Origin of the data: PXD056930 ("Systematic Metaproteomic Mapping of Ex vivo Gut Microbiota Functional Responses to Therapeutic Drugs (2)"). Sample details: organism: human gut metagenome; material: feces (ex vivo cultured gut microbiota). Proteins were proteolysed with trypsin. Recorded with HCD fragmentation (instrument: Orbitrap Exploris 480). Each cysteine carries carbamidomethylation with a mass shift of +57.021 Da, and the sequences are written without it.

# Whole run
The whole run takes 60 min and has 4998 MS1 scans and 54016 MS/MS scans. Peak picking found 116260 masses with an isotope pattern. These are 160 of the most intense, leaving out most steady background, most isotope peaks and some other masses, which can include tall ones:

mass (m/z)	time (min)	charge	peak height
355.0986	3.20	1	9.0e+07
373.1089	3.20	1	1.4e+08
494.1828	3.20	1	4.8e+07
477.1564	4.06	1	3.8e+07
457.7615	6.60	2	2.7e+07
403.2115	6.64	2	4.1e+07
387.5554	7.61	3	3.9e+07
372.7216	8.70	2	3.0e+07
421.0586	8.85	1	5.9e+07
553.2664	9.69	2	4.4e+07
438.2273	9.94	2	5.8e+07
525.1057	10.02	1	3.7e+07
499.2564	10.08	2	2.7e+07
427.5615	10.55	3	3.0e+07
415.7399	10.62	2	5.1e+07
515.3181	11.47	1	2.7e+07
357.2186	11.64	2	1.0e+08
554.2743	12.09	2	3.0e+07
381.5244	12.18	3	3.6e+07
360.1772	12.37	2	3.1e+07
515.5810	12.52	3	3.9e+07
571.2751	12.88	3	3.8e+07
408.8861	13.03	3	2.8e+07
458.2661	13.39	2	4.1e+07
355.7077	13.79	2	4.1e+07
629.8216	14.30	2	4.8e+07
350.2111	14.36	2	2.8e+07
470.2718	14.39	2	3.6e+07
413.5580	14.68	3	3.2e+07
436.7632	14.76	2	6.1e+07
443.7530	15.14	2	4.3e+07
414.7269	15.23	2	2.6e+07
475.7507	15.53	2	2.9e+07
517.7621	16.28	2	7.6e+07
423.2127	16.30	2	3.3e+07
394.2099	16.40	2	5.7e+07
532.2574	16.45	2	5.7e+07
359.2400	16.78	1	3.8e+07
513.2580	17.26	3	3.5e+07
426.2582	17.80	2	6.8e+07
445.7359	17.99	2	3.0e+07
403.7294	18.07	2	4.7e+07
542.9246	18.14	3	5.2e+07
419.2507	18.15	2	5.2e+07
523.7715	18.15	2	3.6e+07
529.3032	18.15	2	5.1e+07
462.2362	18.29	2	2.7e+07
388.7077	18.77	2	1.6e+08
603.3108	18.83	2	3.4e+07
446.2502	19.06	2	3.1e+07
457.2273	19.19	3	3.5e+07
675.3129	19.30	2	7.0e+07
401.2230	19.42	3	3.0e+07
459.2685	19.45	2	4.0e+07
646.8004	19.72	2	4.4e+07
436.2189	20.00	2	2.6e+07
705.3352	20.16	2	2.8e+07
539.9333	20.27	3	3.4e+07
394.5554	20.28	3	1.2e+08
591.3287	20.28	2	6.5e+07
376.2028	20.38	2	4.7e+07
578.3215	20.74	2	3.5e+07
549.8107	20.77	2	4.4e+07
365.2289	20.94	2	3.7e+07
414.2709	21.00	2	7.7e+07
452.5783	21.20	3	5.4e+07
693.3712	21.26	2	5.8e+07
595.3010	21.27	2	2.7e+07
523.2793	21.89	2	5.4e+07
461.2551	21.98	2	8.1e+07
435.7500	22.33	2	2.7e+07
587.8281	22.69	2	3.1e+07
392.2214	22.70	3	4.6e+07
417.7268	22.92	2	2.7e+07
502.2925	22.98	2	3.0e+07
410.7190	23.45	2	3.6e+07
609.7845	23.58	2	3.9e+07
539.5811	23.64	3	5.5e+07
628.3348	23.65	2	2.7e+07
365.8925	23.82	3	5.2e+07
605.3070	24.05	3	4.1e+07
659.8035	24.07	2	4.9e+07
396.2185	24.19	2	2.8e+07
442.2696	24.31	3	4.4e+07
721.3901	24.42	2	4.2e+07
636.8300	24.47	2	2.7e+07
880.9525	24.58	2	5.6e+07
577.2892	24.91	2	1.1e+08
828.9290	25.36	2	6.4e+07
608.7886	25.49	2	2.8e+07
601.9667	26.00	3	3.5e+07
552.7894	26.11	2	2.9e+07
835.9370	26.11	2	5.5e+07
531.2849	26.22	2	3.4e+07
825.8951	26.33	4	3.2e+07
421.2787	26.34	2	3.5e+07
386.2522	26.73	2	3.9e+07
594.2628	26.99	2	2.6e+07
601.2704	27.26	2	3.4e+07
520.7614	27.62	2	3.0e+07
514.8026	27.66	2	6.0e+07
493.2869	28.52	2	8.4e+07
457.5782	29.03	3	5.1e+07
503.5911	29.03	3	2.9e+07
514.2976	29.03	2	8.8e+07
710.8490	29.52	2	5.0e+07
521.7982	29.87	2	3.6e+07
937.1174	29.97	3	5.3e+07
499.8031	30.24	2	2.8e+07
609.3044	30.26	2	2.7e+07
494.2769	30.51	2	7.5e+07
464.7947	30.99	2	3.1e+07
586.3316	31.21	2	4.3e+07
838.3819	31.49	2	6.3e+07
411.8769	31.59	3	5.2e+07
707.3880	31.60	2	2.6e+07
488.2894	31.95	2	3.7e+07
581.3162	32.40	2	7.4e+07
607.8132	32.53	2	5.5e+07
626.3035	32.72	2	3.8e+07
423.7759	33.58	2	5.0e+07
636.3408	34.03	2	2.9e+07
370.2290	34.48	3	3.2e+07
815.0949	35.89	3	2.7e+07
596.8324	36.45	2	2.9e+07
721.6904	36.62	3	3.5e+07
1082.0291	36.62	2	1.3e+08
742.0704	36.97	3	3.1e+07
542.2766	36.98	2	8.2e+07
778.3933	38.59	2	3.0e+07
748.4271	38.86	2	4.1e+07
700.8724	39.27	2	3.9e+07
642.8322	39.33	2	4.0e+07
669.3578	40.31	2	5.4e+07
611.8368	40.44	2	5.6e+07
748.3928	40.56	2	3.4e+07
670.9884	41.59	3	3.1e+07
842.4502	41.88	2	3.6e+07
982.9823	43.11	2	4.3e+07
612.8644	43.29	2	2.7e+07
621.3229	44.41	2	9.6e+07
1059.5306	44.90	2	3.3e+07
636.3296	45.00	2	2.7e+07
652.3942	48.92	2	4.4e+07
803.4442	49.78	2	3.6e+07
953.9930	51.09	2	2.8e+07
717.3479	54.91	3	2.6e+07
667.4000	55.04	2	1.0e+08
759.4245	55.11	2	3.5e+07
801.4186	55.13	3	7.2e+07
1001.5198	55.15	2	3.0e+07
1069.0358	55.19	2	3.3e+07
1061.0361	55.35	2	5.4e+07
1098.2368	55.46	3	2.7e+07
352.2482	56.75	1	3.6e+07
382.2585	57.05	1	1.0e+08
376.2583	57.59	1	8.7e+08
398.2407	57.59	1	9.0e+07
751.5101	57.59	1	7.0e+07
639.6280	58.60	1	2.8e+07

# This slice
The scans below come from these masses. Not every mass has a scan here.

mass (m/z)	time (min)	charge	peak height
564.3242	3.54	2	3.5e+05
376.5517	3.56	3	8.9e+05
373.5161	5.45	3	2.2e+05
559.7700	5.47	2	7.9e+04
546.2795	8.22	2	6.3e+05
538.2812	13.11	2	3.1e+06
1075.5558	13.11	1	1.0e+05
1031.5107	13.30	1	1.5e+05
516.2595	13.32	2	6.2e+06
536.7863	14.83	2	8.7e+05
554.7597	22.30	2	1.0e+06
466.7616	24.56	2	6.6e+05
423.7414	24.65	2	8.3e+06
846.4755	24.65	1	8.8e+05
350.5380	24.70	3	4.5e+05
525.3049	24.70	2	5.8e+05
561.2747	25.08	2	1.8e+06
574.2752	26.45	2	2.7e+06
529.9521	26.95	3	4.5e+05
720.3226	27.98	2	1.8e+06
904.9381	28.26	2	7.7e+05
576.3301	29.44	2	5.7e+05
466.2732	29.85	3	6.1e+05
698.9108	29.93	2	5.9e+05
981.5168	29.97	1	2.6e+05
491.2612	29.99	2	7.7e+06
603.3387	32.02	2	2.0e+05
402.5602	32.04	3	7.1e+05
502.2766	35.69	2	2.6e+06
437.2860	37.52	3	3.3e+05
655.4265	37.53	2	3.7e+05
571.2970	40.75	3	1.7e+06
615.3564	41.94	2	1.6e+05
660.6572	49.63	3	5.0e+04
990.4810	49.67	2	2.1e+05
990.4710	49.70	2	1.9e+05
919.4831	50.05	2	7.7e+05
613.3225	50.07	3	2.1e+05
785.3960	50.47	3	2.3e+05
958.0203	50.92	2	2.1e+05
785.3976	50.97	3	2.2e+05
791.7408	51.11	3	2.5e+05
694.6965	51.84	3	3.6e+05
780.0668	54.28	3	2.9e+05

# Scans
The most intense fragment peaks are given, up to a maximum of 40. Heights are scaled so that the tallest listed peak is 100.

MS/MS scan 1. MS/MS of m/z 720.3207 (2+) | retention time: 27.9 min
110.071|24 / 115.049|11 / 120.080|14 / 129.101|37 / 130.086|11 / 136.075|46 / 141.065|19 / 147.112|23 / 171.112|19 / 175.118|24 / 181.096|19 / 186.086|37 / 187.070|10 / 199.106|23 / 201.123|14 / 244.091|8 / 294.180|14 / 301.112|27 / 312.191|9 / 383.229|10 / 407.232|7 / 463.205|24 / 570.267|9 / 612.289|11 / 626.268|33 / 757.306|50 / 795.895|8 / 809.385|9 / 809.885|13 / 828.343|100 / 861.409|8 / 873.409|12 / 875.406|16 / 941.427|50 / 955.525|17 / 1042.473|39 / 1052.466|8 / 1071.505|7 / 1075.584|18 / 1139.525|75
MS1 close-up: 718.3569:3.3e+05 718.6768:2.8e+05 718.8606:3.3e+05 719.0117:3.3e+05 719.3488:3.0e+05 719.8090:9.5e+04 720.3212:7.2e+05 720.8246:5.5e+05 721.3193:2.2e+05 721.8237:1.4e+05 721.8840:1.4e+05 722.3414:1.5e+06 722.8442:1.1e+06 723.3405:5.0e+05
Ions assigned: {"175.118": "y1", "463.205": "y4", "626.268": "y5", "757.306": "y6", "828.343": "y7", "941.427": "y8", "1042.473": "y9", "1139.525": "y10", "570.267": "y10(2+)", "115.049": "b2", "186.086": "b3", "301.112": "b4", "612.289": "b7", "171.112": "internal PT-CO", "181.096": "internal PT-H2O", "187.070": "internal AD", "199.106": "internal PT", "244.091": "internal GAD", "294.180": "internal PTL-H2O", "312.191": "internal PTL", "383.229": "internal PTLA", "136.075": "immonium Y"}
Sequence: GGADPTLAMYGCAR 99%

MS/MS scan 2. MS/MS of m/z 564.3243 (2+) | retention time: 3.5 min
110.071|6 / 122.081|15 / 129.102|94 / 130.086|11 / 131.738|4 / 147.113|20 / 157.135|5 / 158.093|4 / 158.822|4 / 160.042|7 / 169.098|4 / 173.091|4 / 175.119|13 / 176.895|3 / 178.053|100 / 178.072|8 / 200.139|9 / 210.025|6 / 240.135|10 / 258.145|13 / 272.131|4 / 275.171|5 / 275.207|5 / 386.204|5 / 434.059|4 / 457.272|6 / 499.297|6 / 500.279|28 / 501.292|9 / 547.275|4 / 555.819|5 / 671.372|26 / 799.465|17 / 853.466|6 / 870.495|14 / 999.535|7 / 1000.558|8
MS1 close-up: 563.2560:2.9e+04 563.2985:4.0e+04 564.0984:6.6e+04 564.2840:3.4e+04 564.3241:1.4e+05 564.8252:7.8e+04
Ions assigned: {"147.113": "y1", "275.171": "y2", "671.372": "y6", "799.465": "y7", "870.495": "y8", "999.535": "y9", "500.279": "y9(2+)", "258.145": "b2", "457.272": "b4", "853.466": "b8", "129.102": "y1-H2O", "130.086": "y1-NH3", "386.204": "y3-H2O", "240.135": "b2-H2O", "555.819": "precursor-NH3(2+)"}
Sequence: KEAKPAVEQK 99%

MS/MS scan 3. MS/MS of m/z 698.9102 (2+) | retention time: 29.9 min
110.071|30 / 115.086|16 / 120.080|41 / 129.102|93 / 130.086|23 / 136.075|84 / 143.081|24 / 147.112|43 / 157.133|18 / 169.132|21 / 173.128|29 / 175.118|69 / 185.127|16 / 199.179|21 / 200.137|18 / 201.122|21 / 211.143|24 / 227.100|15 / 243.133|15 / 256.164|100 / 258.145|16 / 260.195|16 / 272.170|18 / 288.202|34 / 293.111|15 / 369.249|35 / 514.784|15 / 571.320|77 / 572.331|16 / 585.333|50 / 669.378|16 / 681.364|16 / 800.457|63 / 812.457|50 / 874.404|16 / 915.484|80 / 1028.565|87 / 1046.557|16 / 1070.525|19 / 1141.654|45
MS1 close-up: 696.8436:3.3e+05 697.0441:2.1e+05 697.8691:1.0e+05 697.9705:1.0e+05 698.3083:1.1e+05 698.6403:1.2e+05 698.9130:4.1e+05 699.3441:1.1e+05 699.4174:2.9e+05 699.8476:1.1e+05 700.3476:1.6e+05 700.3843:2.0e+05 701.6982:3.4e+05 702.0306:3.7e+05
Ions assigned: {"175.118": "y1", "288.202": "y2", "571.320": "y5", "800.457": "y7", "915.484": "y8", "1028.565": "y9", "514.784": "y9(2+)", "1141.654": "y10", "143.081": "b2", "256.164": "b3", "369.249": "b4", "115.086": "a2", "157.133": "internal AI-CO", "185.127": "internal AI", "227.100": "internal PE", "243.133": "internal EI"}
Sequence: AAILLDTKGPEIR 99%

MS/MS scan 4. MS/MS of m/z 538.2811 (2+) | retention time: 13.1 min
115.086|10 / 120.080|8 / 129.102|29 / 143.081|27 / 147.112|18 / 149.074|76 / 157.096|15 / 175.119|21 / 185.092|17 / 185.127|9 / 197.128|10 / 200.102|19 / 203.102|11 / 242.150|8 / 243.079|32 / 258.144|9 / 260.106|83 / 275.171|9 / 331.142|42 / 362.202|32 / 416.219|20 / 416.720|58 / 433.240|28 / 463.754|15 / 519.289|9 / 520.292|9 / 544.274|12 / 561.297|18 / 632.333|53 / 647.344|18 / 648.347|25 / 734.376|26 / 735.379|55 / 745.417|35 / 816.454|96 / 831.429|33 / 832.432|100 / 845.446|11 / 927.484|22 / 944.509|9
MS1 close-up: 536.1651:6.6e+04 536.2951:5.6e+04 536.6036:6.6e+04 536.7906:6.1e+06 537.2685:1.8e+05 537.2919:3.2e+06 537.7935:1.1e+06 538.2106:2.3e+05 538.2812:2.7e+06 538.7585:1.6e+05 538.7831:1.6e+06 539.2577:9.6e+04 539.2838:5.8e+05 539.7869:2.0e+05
Ions assigned: {"147.112": "y1", "275.171": "y2", "362.202": "y3", "433.240": "y4", "561.297": "y5", "632.333": "y6", "745.417": "y7", "816.454": "y8", "944.509": "y9", "260.106": "b2", "331.142": "b3", "129.102": "y1-H2O", "258.144": "y2-NH3", "544.274": "y5-NH3", "927.484": "y9-NH3", "463.754": "y9-H2O(2+)", "243.079": "b2-NH3", "185.127": "internal AL", "200.102": "internal QA"}
Sequence: MQALAQASQK 99%
Another precursor seems to contribute: AAVPSGASTGVR, charge 2, m/z 536.79; its peaks: b2 143.081, y1 175.119, b3 242.150, y5 519.289, y7 647.344, y8 734.376, y9 831.429

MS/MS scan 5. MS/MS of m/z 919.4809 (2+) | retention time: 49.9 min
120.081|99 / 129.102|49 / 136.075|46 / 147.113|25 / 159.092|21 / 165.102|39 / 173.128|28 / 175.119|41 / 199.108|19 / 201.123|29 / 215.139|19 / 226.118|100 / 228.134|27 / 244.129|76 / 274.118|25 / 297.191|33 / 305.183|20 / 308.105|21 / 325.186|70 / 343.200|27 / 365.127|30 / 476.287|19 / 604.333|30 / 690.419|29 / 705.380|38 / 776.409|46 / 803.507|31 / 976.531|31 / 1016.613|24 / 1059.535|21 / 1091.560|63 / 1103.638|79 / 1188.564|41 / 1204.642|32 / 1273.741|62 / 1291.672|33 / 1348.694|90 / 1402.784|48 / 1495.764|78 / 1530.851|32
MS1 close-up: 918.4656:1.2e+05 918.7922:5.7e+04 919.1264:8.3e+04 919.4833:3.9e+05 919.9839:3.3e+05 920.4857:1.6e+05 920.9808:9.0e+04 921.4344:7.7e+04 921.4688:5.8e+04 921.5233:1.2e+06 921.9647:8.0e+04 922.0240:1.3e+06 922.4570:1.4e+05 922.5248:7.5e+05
Ions assigned: {"175.119": "y1", "476.287": "y4", "690.419": "y6", "803.507": "y7", "1016.613": "y9", "1103.638": "y10", "1273.741": "y12", "1402.784": "y13", "1530.851": "y15", "308.105": "b2", "365.127": "b3", "120.081": "immonium F"}
Sequence: FCGAEGLSNVITLSTLR 99%

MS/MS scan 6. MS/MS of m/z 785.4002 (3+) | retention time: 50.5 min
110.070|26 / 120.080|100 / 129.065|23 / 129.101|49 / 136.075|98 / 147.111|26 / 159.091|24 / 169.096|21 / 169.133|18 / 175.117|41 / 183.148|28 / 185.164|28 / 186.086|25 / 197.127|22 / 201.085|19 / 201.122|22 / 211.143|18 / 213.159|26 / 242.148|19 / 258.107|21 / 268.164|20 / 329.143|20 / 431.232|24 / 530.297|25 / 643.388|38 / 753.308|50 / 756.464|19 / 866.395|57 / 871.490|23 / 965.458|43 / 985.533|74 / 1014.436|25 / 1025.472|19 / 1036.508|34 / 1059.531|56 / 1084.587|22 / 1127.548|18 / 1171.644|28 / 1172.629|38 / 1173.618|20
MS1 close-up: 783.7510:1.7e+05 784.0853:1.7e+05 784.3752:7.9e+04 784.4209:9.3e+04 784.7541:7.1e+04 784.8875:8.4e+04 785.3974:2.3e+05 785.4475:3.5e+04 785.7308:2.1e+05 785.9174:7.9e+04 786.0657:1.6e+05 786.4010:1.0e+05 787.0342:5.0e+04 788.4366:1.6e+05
Ions assigned: {"175.117": "y1", "431.232": "y4", "530.297": "y5", "643.388": "y6", "756.464": "y7", "871.490": "y8", "985.533": "y9", "1084.587": "y10", "1171.644": "y11", "753.308": "b7", "866.395": "b8", "965.458": "b9", "1036.508": "b10", "329.143": "internal VND", "110.070": "immonium H"}
Sequence: HDTVGQDLVAM(ox)SVNDILVQGAR 99%

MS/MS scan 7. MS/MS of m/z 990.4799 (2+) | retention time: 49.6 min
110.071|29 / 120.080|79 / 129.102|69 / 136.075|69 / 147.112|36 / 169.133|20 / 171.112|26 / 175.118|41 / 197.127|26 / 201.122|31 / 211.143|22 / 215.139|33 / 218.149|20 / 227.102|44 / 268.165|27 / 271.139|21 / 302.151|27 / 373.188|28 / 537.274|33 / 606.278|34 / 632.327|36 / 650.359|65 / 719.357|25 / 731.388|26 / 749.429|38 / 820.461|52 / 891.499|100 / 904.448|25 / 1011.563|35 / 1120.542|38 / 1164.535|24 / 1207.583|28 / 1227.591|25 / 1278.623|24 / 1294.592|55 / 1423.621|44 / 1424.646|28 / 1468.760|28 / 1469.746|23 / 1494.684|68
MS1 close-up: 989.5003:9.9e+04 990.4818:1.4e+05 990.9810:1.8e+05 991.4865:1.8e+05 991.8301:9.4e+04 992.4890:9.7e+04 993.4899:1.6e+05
Ions assigned: {"175.118": "y1", "606.278": "y6", "719.357": "y7", "1120.542": "y11", "1207.583": "y12", "1294.592": "y13", "1423.621": "y14", "1494.684": "y15", "171.112": "b2", "302.151": "b3", "373.188": "b4"}
Sequence: GLMALAESSGCALLGGDTTR 99%

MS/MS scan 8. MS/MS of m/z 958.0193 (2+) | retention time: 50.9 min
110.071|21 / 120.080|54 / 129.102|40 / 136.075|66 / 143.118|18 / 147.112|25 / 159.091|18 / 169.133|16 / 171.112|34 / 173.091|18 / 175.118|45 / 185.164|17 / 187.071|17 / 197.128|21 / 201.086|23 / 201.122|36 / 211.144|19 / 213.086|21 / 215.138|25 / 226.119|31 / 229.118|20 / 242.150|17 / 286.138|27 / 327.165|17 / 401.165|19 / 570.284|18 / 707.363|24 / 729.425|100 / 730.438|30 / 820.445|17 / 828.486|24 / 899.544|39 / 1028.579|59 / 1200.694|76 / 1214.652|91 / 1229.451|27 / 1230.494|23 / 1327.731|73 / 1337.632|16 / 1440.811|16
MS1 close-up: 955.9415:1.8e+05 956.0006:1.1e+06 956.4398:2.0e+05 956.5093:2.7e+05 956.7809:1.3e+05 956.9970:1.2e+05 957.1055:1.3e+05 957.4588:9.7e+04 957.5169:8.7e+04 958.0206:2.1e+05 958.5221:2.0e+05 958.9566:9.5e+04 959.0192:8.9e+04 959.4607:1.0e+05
Ions assigned: {"175.118": "y1", "729.425": "y7", "828.486": "y8", "899.544": "y9", "1028.579": "y10", "1214.652": "y11", "1327.731": "y12", "1440.811": "y13", "226.119": "b3-H2O", "570.284": "b7-H2O", "159.091": "immonium W"}
Sequence: SGVSGSILWEAVPVSSALR 90%

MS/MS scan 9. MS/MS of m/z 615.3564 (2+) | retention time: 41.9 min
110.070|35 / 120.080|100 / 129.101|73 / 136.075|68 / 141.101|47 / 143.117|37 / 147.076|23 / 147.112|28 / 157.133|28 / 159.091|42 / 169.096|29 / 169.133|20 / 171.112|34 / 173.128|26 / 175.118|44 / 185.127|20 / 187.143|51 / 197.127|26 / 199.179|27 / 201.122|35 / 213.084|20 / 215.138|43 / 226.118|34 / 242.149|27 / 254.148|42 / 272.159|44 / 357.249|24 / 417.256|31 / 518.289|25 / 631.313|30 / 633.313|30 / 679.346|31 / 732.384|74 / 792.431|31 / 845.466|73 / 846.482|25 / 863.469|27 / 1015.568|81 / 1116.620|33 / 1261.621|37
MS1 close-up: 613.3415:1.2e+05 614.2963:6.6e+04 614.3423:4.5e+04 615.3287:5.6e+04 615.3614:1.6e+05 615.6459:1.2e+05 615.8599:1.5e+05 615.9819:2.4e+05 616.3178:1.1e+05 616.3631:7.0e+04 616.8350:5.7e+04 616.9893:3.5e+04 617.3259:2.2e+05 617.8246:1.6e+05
Ions assigned: {"175.118": "y1", "518.289": "y4", "633.313": "y5", "732.384": "y6", "845.466": "y7", "1015.568": "y9", "1116.620": "y10", "215.138": "b2", "272.159": "b3", "197.127": "b2-H2O", "254.148": "b3-H2O", "187.143": "a2"}
Sequence: ITGLIVDELTR 99%

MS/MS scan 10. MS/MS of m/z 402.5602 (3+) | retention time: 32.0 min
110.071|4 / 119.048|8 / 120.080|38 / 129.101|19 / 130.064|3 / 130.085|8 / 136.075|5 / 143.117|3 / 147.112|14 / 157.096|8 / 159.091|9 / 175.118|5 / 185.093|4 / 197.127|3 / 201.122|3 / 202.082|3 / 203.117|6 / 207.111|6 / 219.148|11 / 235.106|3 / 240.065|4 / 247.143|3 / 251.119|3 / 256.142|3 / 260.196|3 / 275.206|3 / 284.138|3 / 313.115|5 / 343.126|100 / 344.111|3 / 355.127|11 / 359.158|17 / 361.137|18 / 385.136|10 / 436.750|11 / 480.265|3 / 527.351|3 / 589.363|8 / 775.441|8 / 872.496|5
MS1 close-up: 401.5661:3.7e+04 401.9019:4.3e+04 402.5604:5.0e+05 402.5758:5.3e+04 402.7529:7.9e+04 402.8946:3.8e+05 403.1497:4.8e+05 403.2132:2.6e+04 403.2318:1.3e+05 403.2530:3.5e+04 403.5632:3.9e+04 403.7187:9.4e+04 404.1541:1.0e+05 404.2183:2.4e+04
Ions assigned: {"147.112": "y1", "275.206": "y2", "589.363": "y5", "775.441": "y6", "872.496": "y7", "436.750": "y7(2+)", "480.265": "y8(2+)", "247.143": "b2", "129.101": "y1-H2O", "130.085": "y1-NH3", "219.148": "a2", "120.080": "immonium F", "159.091": "immonium W"}
Sequence: VFSPWSNLKK 99%

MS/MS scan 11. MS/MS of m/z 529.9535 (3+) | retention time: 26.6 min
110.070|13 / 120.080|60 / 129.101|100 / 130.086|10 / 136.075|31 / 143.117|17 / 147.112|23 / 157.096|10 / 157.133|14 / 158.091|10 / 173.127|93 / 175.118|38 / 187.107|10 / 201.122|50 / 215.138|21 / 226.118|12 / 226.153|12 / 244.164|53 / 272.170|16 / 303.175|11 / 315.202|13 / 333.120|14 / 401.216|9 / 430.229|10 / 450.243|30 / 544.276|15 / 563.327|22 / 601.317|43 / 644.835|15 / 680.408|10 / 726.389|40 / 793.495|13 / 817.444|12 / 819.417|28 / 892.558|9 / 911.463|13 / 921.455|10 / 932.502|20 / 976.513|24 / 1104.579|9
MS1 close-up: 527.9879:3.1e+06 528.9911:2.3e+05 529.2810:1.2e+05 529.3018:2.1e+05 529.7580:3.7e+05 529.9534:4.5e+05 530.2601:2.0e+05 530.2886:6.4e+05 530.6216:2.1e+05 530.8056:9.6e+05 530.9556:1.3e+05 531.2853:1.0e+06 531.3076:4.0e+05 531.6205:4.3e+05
Ions assigned: {"175.118": "y1", "272.170": "y2", "1104.579": "y9", "601.317": "y10(2+)", "644.835": "y11(2+)", "201.122": "b2", "158.091": "y1-NH3", "544.276": "y9-NH3(2+)", "173.127": "a2", "136.075": "immonium Y"}
Sequence: SLVSPNGEQYKLPR 90%
Another precursor seems to contribute: M(ox)GQYIFGAR, charge 2, m/z 529.76; its peaks: y3 303.175, b3 333.120, y4 450.243, y5 563.327, y6 726.389, y8 911.463

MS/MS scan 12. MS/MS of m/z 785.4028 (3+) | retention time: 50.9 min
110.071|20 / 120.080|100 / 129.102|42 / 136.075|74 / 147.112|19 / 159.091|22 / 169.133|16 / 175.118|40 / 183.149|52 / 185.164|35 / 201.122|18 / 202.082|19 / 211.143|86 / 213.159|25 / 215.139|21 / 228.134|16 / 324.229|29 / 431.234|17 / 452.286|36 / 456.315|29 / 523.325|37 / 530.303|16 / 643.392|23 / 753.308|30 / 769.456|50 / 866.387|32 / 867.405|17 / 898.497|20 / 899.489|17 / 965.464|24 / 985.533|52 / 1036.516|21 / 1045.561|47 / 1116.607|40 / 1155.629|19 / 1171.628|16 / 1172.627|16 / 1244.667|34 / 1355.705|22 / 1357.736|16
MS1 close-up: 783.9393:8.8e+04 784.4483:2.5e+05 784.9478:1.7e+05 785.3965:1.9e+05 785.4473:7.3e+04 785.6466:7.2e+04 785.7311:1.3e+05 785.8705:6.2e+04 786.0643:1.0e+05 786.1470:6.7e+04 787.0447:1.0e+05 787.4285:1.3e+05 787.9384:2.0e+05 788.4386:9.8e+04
The same precursor as scan 6 and at about the same time. The peaks in common include scan 6's b9, b10, y1, y4, y5, y6, y9 and y11.
Ions assigned: {"175.118": "y1", "431.234": "y4", "530.303": "y5", "643.392": "y6", "985.533": "y9", "1171.628": "y11", "753.308": "b7", "866.387": "b8", "965.464": "b9", "1036.516": "b10", "110.071": "immonium H", "1172.627": "y11 13C"}
Sequence: HDTVGQDLVAM(ox)SVNDILVQGAR 90%

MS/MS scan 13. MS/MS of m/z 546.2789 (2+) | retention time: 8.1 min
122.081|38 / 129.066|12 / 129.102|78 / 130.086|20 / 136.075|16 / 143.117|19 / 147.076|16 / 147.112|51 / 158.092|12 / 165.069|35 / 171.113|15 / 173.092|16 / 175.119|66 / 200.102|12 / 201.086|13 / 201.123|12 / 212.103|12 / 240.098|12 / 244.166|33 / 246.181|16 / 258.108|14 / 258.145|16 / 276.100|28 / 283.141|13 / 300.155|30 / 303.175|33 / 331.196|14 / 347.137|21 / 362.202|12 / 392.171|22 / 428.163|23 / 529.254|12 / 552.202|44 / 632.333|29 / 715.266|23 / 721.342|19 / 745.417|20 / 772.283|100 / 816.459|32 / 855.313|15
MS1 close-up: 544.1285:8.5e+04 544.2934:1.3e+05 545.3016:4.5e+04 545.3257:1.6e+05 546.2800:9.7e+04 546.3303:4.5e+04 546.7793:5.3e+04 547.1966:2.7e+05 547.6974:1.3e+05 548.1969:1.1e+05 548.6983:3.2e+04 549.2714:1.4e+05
Against scan 4, this peptide measures about 16.00 Da heavier. Shared peaks include that scan's y1, y3, y6, y7 and y8. Shifted by that mass: that scan's b2 to 276.100, b3 to 347.137.
Ions assigned: {"147.112": "y1", "362.202": "y3", "632.333": "y6", "745.417": "y7", "816.459": "y8", "276.100": "b2", "347.137": "b3", "129.102": "y1-H2O", "130.086": "y1-NH3", "258.145": "y2-NH3", "212.103": "b2-CH4SO", "283.141": "b3-CH4SO"}
Sequence: M(ox)QALAQASQK 99%

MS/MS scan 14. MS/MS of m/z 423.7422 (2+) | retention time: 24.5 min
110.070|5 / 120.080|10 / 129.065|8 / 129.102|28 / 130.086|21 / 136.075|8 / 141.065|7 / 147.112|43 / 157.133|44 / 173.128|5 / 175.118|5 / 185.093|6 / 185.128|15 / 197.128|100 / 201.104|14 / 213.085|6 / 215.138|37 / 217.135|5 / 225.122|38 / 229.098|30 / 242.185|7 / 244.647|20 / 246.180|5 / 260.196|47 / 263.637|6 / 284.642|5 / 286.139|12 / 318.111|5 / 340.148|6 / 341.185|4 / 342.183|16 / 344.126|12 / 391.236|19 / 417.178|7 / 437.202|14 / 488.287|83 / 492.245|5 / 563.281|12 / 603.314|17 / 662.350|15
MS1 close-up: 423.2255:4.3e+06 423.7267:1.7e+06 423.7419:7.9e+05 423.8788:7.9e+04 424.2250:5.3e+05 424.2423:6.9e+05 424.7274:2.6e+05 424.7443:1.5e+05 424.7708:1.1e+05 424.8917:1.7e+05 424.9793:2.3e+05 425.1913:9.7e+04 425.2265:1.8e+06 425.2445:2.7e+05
Ions assigned: {"147.112": "y1", "246.180": "y2", "492.245": "y4", "563.281": "y5", "662.350": "y6", "185.128": "b2", "129.102": "y1-H2O", "130.086": "y1-NH3", "157.133": "a2", "286.139": "internal VAD", "318.111": "internal ADM", "417.178": "internal VADM"}
Sequence: ALVADMVK 99%

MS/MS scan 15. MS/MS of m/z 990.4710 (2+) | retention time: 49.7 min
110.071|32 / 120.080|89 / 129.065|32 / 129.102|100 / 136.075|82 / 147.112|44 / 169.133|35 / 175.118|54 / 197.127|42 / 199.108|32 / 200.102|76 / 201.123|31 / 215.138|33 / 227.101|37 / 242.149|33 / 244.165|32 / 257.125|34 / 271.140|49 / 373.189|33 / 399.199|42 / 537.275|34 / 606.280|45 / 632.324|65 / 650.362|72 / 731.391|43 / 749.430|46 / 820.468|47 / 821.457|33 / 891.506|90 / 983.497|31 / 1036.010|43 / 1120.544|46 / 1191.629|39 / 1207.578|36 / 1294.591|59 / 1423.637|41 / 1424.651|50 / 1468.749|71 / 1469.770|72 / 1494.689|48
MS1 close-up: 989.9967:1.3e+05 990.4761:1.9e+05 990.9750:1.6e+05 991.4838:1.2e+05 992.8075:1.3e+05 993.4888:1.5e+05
Same precursor as scan 7 and at about the same time. Recurring here: that scan's b4, y1, y6, y11, y12, y13, y14 and y15.
Ions assigned: {"175.118": "y1", "606.280": "y6", "1120.544": "y11", "1207.578": "y12", "1294.591": "y13", "1423.637": "y14", "1494.689": "y15", "373.189": "b4", "1424.651": "y14 13C"}
Sequence: GLMALAESSGCALLGGDTTR 90%

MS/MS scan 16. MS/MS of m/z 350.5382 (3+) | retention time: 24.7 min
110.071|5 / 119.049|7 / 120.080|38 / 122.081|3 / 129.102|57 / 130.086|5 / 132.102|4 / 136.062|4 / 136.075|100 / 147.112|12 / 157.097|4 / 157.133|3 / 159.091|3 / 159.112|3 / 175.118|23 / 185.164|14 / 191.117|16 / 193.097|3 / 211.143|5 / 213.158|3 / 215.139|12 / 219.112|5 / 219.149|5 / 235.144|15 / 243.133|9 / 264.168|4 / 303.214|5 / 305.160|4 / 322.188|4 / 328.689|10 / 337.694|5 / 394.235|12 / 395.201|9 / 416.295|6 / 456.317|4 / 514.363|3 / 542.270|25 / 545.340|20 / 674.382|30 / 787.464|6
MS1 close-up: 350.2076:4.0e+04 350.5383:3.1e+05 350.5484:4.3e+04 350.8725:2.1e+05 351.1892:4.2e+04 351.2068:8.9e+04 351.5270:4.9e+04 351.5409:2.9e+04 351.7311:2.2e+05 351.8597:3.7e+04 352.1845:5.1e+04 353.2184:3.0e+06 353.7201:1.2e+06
Ions assigned: {"175.118": "y1", "303.214": "y2", "416.295": "y3", "545.340": "y4", "674.382": "y5", "337.694": "y5(2+)", "787.464": "y6", "394.235": "y6(2+)", "264.168": "y4-H2O(2+)", "328.689": "y5-H2O(2+)", "235.144": "a2", "185.164": "internal VL-CO", "213.158": "internal VL", "215.139": "internal LE-CO", "243.133": "internal LE", "136.075": "immonium Y"}
Sequence: YVLEELKR 99%

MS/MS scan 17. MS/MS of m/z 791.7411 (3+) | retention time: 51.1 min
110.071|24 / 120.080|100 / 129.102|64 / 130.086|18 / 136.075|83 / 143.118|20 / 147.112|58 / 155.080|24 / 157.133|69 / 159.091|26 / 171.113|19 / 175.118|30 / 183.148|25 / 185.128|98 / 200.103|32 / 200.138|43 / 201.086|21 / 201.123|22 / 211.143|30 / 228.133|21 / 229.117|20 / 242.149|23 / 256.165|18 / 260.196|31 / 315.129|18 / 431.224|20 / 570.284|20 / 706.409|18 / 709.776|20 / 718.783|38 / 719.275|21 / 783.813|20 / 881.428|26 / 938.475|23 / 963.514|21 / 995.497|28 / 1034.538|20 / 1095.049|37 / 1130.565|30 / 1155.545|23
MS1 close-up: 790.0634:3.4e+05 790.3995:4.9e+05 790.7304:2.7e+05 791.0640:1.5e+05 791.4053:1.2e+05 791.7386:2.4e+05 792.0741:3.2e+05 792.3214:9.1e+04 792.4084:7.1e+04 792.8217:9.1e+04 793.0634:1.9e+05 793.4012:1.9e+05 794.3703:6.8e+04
Ions assigned: {"147.112": "y1", "260.196": "y2", "706.409": "y6", "963.514": "y8", "1034.538": "y9", "881.428": "y16(2+)", "995.497": "y18(2+)", "1095.049": "y20(2+)", "1130.565": "y21(2+)", "185.128": "b2", "256.165": "b3", "129.102": "y1-H2O", "130.086": "y1-NH3", "157.133": "a2", "200.103": "internal AQ", "201.086": "internal AE", "201.123": "internal DL-CO", "229.117": "internal DL", "315.129": "internal AQD", "120.080": "immonium F"}
Sequence: LAAQDLAERDANAAQEAFDILK 90%

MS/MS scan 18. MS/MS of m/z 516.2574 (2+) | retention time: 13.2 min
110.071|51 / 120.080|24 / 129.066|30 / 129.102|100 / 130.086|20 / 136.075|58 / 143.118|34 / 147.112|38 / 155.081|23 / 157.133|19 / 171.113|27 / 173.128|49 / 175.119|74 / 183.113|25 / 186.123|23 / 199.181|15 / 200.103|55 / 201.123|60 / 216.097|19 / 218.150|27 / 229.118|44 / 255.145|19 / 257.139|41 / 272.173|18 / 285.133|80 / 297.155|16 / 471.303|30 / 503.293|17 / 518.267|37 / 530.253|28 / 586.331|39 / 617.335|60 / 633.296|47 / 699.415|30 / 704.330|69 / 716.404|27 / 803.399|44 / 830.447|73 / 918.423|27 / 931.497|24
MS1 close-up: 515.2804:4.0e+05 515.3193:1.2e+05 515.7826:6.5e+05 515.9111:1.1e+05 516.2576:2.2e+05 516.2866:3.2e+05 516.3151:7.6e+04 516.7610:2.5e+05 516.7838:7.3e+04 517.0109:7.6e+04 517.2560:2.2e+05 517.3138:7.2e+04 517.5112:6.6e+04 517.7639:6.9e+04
Ions assigned: {"175.119": "y1", "518.267": "y5", "633.296": "y6", "704.330": "y7", "803.399": "y8", "918.423": "y9", "229.118": "b2", "201.123": "a2"}
Sequence: LDVADNTGAR 99%

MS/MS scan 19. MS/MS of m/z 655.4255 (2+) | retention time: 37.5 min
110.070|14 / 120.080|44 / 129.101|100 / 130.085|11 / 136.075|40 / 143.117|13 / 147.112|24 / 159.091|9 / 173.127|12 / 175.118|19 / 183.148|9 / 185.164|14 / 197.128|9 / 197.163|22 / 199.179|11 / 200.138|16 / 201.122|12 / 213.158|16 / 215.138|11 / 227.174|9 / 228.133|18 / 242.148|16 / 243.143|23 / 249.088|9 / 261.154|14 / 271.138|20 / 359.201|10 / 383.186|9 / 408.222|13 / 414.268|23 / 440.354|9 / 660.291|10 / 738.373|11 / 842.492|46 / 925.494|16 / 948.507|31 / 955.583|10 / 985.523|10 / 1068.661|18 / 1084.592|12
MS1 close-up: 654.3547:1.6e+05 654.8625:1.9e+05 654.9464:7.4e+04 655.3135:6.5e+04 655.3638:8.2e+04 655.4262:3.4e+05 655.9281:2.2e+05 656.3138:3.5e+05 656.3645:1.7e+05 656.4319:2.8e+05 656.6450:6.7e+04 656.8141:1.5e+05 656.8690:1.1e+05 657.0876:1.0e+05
Ions assigned: {"147.112": "y1", "842.492": "y8", "955.583": "y9", "1068.661": "y10", "129.101": "y1-H2O", "130.085": "y1-NH3"}
Sequence: KILLPVDAVTIK 90%

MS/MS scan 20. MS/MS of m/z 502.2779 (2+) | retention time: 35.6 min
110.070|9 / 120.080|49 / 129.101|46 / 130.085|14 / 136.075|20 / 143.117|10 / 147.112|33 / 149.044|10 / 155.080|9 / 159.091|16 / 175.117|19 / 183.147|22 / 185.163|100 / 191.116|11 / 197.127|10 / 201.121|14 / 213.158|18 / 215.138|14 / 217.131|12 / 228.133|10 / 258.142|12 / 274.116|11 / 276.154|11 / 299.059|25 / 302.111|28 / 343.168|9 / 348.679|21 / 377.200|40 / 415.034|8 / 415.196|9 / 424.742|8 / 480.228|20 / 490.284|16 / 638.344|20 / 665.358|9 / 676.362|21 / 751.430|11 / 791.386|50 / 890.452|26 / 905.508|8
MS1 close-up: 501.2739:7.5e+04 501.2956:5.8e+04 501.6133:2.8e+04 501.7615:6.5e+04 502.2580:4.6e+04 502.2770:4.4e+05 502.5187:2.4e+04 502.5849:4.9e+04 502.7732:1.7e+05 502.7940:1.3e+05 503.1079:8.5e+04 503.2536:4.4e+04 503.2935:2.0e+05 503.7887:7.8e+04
Ions assigned: {"147.112": "y1", "276.154": "y2", "377.200": "y3", "490.284": "y4", "676.362": "y5", "791.386": "y6", "890.452": "y7", "213.158": "b2", "129.101": "y1-H2O", "130.085": "y1-NH3", "258.142": "y2-H2O", "185.163": "a2", "197.127": "internal LT-H2O", "215.138": "internal LT", "274.116": "internal DW-CO", "302.111": "internal DW", "415.196": "internal DWL", "159.091": "immonium W"}
Sequence: IVDWLTEK 99%

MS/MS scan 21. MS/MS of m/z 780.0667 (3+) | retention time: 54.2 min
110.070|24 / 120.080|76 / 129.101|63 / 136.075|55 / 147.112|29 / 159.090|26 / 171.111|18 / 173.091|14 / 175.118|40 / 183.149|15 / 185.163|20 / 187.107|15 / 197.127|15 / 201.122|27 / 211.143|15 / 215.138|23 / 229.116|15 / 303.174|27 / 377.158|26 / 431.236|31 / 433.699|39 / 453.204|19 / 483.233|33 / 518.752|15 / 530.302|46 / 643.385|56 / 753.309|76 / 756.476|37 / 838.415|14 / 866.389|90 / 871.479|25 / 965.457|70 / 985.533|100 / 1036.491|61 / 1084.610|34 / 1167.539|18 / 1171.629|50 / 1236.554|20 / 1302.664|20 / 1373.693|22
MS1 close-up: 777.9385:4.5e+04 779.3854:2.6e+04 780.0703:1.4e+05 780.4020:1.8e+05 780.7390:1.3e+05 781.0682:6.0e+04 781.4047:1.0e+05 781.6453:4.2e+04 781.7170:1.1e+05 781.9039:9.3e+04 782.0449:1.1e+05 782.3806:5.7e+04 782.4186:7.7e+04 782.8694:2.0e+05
Relative to scan 6, this peptide measures about 16.00 Da lighter. Recurring here: scan 6's y4, y5, y6, y7, y8, y9, y10 and y11.
Ions assigned: {"175.118": "y1", "303.174": "y3", "431.236": "y4", "530.302": "y5", "643.385": "y6", "756.476": "y7", "871.479": "y8", "985.533": "y9", "1084.610": "y10", "1171.629": "y11", "1302.664": "y12", "1373.693": "y13", "453.204": "b4", "753.309": "b7", "377.158": "b7(2+)", "866.389": "b8", "433.699": "b8(2+)", "965.457": "b9", "483.233": "b9(2+)", "1036.491": "b10", "518.752": "b10(2+)", "1167.539": "b11", "1236.554": "b12-H2O", "171.111": "internal VA", "187.107": "internal SV", "201.122": "internal TV", "229.116": "internal DL", "110.070": "immonium H"}
Sequence: HDTVGQDLVAMSVNDILVQGAR 99%

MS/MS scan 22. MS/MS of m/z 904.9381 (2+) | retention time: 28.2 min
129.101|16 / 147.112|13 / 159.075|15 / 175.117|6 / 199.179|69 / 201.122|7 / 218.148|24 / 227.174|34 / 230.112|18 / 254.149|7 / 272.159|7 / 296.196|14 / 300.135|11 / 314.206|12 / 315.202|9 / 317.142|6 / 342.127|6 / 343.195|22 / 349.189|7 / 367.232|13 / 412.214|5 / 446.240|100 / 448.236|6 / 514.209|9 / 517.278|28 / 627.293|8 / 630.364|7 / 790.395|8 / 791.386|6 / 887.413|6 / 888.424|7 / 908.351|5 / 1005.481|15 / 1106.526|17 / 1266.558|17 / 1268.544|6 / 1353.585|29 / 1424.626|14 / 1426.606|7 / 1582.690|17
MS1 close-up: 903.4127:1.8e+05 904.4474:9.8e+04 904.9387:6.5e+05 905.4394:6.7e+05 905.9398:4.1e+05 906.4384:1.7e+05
Ions assigned: {"147.112": "y1", "218.148": "y2", "349.189": "y3", "446.240": "y4", "517.278": "y5", "630.364": "y6", "790.395": "y7", "1005.481": "y9", "1106.526": "y10", "1266.558": "y11", "1353.585": "y12", "1424.626": "y13", "1582.690": "y15", "227.174": "b2", "314.206": "b3", "129.101": "y1-H2O", "201.122": "y2-NH3", "296.196": "b3-H2O", "367.232": "b4-H2O", "199.179": "a2", "159.075": "internal SA", "230.112": "internal SAA", "254.149": "internal ISA-H2O", "272.159": "internal ISA", "300.135": "internal APM", "317.142": "internal TTN", "343.195": "internal ISAA"}
Sequence: IISAASCTTNCLAPMAK 99%

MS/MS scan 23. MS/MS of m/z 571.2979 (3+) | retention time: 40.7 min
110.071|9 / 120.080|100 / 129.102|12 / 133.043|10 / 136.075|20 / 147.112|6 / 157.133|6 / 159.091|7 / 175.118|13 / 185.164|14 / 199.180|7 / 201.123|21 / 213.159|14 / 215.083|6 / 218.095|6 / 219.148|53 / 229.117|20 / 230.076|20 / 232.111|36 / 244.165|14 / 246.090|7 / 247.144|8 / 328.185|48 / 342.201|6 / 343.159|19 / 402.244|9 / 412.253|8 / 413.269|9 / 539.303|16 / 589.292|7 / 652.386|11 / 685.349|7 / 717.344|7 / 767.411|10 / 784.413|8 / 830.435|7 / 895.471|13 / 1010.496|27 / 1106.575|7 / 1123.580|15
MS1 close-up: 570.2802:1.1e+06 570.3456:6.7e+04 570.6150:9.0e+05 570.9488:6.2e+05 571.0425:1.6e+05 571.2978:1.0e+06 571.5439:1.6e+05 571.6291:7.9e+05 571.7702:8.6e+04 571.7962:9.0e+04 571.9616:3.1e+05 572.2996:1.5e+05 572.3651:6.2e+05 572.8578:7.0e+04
Ions assigned: {"175.118": "y1", "402.244": "y3", "539.303": "y4", "652.386": "y5", "767.411": "y6", "895.471": "y7", "1010.496": "y8", "1123.580": "y9", "247.144": "b2", "589.292": "b5", "685.349": "b6-NH3", "219.148": "a2", "201.123": "internal DL-CO", "229.117": "internal DL", "230.076": "internal ND", "342.201": "internal DLL", "343.159": "internal NDL", "110.071": "immonium H", "120.080": "immonium F"}
Sequence: FVNDLLDQDIHNLR 99%

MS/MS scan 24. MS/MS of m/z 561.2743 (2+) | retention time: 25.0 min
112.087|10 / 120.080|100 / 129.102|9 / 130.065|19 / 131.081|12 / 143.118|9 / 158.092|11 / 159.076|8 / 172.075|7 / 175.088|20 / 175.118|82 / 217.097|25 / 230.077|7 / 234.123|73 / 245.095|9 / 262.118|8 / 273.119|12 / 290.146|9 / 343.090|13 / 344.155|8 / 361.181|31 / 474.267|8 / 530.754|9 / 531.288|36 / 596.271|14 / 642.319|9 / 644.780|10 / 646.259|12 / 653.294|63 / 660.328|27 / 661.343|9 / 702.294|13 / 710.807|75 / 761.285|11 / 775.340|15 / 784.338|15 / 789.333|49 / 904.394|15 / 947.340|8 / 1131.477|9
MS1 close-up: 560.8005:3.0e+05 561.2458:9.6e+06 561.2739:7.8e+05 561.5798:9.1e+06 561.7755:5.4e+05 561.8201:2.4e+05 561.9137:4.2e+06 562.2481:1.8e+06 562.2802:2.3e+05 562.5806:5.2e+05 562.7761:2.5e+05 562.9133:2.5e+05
Ions assigned: {"159.076": "b2", "904.394": "b9", "129.102": "y1-H2O", "131.081": "a2"}
Sequence: SAGNMAQLMAK 60%
Another precursor seems to contribute: NFDNMREDEGLADR, charge 3, m/z 561.25; its peaks: y1 175.118, b2 262.118, y2 290.146, y3 361.181, y4 474.267, y5 531.288, y6 660.328

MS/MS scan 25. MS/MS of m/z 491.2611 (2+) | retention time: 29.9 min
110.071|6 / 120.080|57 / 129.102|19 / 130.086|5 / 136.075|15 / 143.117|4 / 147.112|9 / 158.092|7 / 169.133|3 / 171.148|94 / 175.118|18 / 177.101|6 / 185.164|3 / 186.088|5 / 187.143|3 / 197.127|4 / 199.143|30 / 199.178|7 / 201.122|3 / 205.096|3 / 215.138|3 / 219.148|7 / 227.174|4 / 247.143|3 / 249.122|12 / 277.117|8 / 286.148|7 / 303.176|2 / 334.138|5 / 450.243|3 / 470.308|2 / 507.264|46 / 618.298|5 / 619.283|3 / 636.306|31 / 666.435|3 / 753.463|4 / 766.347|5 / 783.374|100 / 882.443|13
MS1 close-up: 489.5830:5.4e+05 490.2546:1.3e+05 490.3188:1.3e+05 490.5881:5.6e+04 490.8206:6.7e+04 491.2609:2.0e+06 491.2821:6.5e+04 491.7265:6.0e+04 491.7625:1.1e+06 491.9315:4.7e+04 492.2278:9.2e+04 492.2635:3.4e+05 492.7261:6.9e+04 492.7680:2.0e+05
Ions assigned: {"175.118": "y1", "303.176": "y2", "450.243": "y3", "507.264": "y4", "636.306": "y5", "783.374": "y6", "882.443": "y7", "199.143": "b2", "158.092": "y1-NH3", "286.148": "y2-NH3", "618.298": "y5-H2O", "619.283": "y5-NH3", "766.347": "y6-NH3", "171.148": "a2", "177.101": "internal GF-CO", "205.096": "internal GF", "219.148": "internal VF-CO", "247.143": "internal VF", "249.122": "internal FE-CO", "277.117": "internal FE", "334.138": "internal FEG", "120.080": "immonium F"}
Sequence: VVFEGFQR 99%

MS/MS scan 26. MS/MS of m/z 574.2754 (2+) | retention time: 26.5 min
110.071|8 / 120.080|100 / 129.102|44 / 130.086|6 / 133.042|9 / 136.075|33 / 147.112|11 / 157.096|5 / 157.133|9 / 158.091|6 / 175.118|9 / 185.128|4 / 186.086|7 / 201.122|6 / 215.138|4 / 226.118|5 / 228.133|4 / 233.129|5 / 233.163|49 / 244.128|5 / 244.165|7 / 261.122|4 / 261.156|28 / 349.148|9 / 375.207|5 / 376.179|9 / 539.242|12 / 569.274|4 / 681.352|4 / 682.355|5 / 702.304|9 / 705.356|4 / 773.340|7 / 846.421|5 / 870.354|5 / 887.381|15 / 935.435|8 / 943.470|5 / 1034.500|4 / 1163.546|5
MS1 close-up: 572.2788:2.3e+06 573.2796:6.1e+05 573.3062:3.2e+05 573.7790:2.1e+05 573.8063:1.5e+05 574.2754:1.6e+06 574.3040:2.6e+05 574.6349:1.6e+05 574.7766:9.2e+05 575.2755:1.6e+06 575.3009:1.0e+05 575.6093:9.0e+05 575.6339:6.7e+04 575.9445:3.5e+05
Ions assigned: {"147.112": "y1", "376.179": "y3", "539.242": "y4", "702.304": "y5", "773.340": "y6", "261.156": "b2", "887.381": "b7", "129.102": "y1-H2O", "130.086": "y1-NH3", "244.128": "y2-NH3", "261.122": "y4-H2O(2+)", "870.354": "b7-NH3", "233.163": "a2", "158.091": "internal NA-CO", "186.086": "internal NA", "228.133": "internal LN", "349.148": "internal NAY", "120.080": "immonium F", "136.075": "immonium Y"}
Sequence: FLNAYYDNK 99%

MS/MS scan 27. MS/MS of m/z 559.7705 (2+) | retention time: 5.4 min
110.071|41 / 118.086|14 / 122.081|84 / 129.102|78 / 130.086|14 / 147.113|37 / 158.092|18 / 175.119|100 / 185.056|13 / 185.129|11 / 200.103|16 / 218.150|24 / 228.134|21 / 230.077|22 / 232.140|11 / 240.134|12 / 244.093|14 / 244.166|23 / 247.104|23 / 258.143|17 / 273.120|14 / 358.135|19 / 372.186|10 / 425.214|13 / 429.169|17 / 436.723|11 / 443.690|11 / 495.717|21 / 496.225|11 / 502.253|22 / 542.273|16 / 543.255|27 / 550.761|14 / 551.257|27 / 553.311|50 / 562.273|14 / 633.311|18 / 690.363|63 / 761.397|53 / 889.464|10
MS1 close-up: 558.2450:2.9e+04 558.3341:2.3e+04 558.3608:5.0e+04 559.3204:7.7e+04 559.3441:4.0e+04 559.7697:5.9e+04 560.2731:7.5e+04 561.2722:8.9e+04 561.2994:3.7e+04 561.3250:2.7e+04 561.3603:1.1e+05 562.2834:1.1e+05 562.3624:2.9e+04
Ions assigned: {"147.113": "y1", "553.311": "y4", "690.363": "y5", "761.397": "y6", "889.464": "y7", "502.253": "y8(2+)", "230.077": "b2", "358.135": "b3", "429.169": "b4", "129.102": "y1-H2O", "130.086": "y1-NH3", "436.723": "y7-NH3(2+)", "550.761": "precursor-H2O(2+)", "551.257": "precursor-NH3(2+)", "110.071": "immonium H"}
Sequence: DNQAHSYRK 99%

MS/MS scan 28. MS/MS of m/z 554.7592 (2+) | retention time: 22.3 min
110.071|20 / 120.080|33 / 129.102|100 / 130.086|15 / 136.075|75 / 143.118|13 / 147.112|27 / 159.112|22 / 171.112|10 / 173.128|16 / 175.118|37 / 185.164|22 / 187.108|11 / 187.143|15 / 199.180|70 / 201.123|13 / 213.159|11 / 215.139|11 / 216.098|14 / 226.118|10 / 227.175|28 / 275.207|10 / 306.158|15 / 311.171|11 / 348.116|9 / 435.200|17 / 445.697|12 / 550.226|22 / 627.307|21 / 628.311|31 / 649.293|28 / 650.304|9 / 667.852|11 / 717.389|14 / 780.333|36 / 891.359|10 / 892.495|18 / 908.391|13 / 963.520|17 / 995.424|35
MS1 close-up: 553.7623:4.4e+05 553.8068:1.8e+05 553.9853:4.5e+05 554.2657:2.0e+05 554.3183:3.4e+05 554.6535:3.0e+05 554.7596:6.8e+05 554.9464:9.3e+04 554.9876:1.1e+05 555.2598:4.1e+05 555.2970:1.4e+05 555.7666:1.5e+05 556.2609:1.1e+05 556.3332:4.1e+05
Ions assigned: {"175.118": "y1", "306.158": "y2", "435.200": "y3", "550.226": "y4", "649.293": "y5", "780.333": "y6", "908.391": "y7", "995.424": "y8", "201.123": "b2", "891.359": "y7-NH3", "445.697": "y7-H2O(2+)", "311.171": "b3-H2O", "173.128": "a2"}
Sequence: ISQMVDEMR 99%

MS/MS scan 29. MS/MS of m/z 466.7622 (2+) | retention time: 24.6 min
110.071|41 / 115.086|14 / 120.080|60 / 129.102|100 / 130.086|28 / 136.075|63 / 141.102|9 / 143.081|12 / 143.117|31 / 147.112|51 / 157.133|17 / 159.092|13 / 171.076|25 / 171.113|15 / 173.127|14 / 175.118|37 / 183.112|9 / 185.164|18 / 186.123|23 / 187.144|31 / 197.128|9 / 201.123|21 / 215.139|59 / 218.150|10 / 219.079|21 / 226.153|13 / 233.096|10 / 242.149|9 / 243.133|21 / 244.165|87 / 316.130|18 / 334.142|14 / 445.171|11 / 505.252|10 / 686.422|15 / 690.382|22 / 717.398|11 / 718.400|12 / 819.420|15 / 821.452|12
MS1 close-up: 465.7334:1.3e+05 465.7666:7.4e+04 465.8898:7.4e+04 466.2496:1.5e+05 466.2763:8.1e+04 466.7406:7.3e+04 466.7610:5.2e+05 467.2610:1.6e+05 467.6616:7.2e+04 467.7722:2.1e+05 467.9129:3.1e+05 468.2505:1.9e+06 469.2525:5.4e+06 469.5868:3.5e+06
Ions assigned: {"147.112": "y1", "244.165": "y2", "690.382": "y6", "819.420": "y7", "243.133": "b2", "129.102": "y1-H2O", "130.086": "y1-NH3", "226.153": "y2-H2O", "215.139": "a2", "316.130": "internal TMT-H2O", "334.142": "internal TMT"}
Sequence: IETMTIPK 99%

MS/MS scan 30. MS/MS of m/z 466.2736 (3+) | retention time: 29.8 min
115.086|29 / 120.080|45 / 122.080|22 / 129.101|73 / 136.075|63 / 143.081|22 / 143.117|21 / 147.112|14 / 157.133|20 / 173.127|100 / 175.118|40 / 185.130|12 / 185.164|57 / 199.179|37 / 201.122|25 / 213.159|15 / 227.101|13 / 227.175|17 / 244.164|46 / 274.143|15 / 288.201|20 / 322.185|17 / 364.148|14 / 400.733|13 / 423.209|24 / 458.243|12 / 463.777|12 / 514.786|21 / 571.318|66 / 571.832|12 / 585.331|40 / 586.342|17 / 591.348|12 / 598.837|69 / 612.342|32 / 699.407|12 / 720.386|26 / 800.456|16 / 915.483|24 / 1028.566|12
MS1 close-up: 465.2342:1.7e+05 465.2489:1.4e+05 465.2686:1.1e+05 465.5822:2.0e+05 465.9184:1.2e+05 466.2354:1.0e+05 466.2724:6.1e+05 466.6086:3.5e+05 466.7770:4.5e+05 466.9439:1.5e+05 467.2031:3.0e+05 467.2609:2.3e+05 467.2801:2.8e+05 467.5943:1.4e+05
The same neutral mass as scan 3, at another charge and at about the same time. Recurring here: that scan's b2, y1, y2, y5, y7, y8, y9 and y9(2+).
Ions assigned: {"175.118": "y1", "288.201": "y2", "571.318": "y5", "699.407": "y6", "800.456": "y7", "400.733": "y7(2+)", "915.483": "y8", "458.243": "y8(2+)", "1028.566": "y9", "514.786": "y9(2+)", "143.081": "b2", "115.086": "a2"}
Sequence: AAILLDTKGPEIR 90%

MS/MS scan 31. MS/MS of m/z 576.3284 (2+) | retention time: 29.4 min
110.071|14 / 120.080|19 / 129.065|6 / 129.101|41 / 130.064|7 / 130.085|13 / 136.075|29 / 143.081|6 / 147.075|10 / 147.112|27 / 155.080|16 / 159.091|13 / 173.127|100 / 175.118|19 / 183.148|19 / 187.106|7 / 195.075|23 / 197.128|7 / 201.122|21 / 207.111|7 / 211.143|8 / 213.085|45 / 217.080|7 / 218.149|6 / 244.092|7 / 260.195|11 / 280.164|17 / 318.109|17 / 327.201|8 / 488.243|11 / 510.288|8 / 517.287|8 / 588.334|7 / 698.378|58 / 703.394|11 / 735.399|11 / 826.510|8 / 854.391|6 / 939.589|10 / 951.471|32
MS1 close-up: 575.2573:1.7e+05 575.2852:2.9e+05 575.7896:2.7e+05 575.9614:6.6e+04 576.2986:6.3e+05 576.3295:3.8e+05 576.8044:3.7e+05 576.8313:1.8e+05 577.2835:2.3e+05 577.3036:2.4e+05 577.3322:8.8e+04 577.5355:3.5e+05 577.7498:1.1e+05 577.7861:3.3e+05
Ions assigned: {"175.118": "y1", "488.243": "y4", "698.378": "y6", "187.106": "b2"}
Sequence: VSGPIPLPTDR 90%

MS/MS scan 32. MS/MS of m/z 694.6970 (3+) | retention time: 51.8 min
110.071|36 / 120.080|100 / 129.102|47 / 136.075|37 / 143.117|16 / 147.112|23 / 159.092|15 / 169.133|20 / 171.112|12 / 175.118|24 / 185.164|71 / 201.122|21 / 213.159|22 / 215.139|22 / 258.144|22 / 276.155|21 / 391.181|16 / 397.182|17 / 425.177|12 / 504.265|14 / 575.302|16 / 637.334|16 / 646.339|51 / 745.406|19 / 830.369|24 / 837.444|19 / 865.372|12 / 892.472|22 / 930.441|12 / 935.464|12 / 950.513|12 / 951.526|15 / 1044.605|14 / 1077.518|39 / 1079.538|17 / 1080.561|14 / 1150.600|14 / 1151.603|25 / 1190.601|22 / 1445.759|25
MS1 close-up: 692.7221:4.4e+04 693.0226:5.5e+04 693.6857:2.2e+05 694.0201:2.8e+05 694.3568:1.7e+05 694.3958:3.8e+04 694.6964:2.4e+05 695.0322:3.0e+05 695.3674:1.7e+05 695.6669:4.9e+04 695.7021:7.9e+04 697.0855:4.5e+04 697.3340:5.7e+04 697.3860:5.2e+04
Ions assigned: {"147.112": "y1", "276.155": "y2", "391.181": "y3", "504.265": "y4", "575.302": "y5", "646.339": "y6", "745.406": "y7", "892.472": "y8", "1445.759": "y13", "935.464": "y17(2+)", "213.159": "b2", "637.334": "b6", "1077.518": "b10", "1190.601": "b11", "129.102": "y1-H2O", "258.144": "y2-H2O", "837.444": "b16-H2O(2+)", "185.164": "a2", "143.117": "internal VA-CO", "171.112": "internal VA", "201.122": "internal LS", "425.177": "internal SEAH", "110.071": "immonium H", "120.080": "immonium F"}
Sequence: VLSEAHPDIDIFVAALDEK 99%

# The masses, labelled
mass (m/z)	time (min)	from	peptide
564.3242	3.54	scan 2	KEAKPAVEQK
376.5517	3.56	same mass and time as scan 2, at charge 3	KEAKPAVEQK
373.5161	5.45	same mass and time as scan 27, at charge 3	DNQAHSYRK
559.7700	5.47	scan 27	DNQAHSYRK
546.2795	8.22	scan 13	M(ox)QALAQASQK
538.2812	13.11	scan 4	MQALAQASQK
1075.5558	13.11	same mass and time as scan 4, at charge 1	MQALAQASQK
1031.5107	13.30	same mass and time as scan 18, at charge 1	LDVADNTGAR
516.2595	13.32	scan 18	LDVADNTGAR
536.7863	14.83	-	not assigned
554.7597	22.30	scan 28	ISQMVDEMR
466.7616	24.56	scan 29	IETMTIPK
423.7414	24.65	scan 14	ALVADMVK
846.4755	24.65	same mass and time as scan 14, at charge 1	ALVADMVK
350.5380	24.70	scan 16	YVLEELKR
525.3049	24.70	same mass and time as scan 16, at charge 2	YVLEELKR
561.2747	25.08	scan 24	SAGNMAQLMAK (uncertain)
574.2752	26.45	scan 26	FLNAYYDNK
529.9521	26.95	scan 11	SLVSPNGEQYKLPR
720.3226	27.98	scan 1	GGADPTLAMYGCAR
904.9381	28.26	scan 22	IISAASCTTNCLAPMAK
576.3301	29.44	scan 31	VSGPIPLPTDR
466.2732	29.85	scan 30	AAILLDTKGPEIR
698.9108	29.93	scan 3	AAILLDTKGPEIR
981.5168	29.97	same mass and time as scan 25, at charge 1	VVFEGFQR
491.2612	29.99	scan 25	VVFEGFQR
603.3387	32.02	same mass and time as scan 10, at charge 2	VFSPWSNLKK
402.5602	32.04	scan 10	VFSPWSNLKK
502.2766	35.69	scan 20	IVDWLTEK
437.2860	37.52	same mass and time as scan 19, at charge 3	KILLPVDAVTIK
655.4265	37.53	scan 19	KILLPVDAVTIK
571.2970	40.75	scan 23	FVNDLLDQDIHNLR
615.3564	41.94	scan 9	ITGLIVDELTR
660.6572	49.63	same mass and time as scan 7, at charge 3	GLMALAESSGCALLGGDTTR
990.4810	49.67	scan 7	GLMALAESSGCALLGGDTTR
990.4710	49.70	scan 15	GLMALAESSGCALLGGDTTR
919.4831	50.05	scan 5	FCGAEGLSNVITLSTLR
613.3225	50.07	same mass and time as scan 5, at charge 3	FCGAEGLSNVITLSTLR
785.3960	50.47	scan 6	HDTVGQDLVAM(ox)SVNDILVQGAR
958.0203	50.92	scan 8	SGVSGSILWEAVPVSSALR
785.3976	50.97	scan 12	HDTVGQDLVAM(ox)SVNDILVQGAR
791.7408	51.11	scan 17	LAAQDLAERDANAAQEAFDILK
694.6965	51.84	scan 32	VLSEAHPDIDIFVAALDEK
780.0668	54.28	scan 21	HDTVGQDLVAMSVNDILVQGAR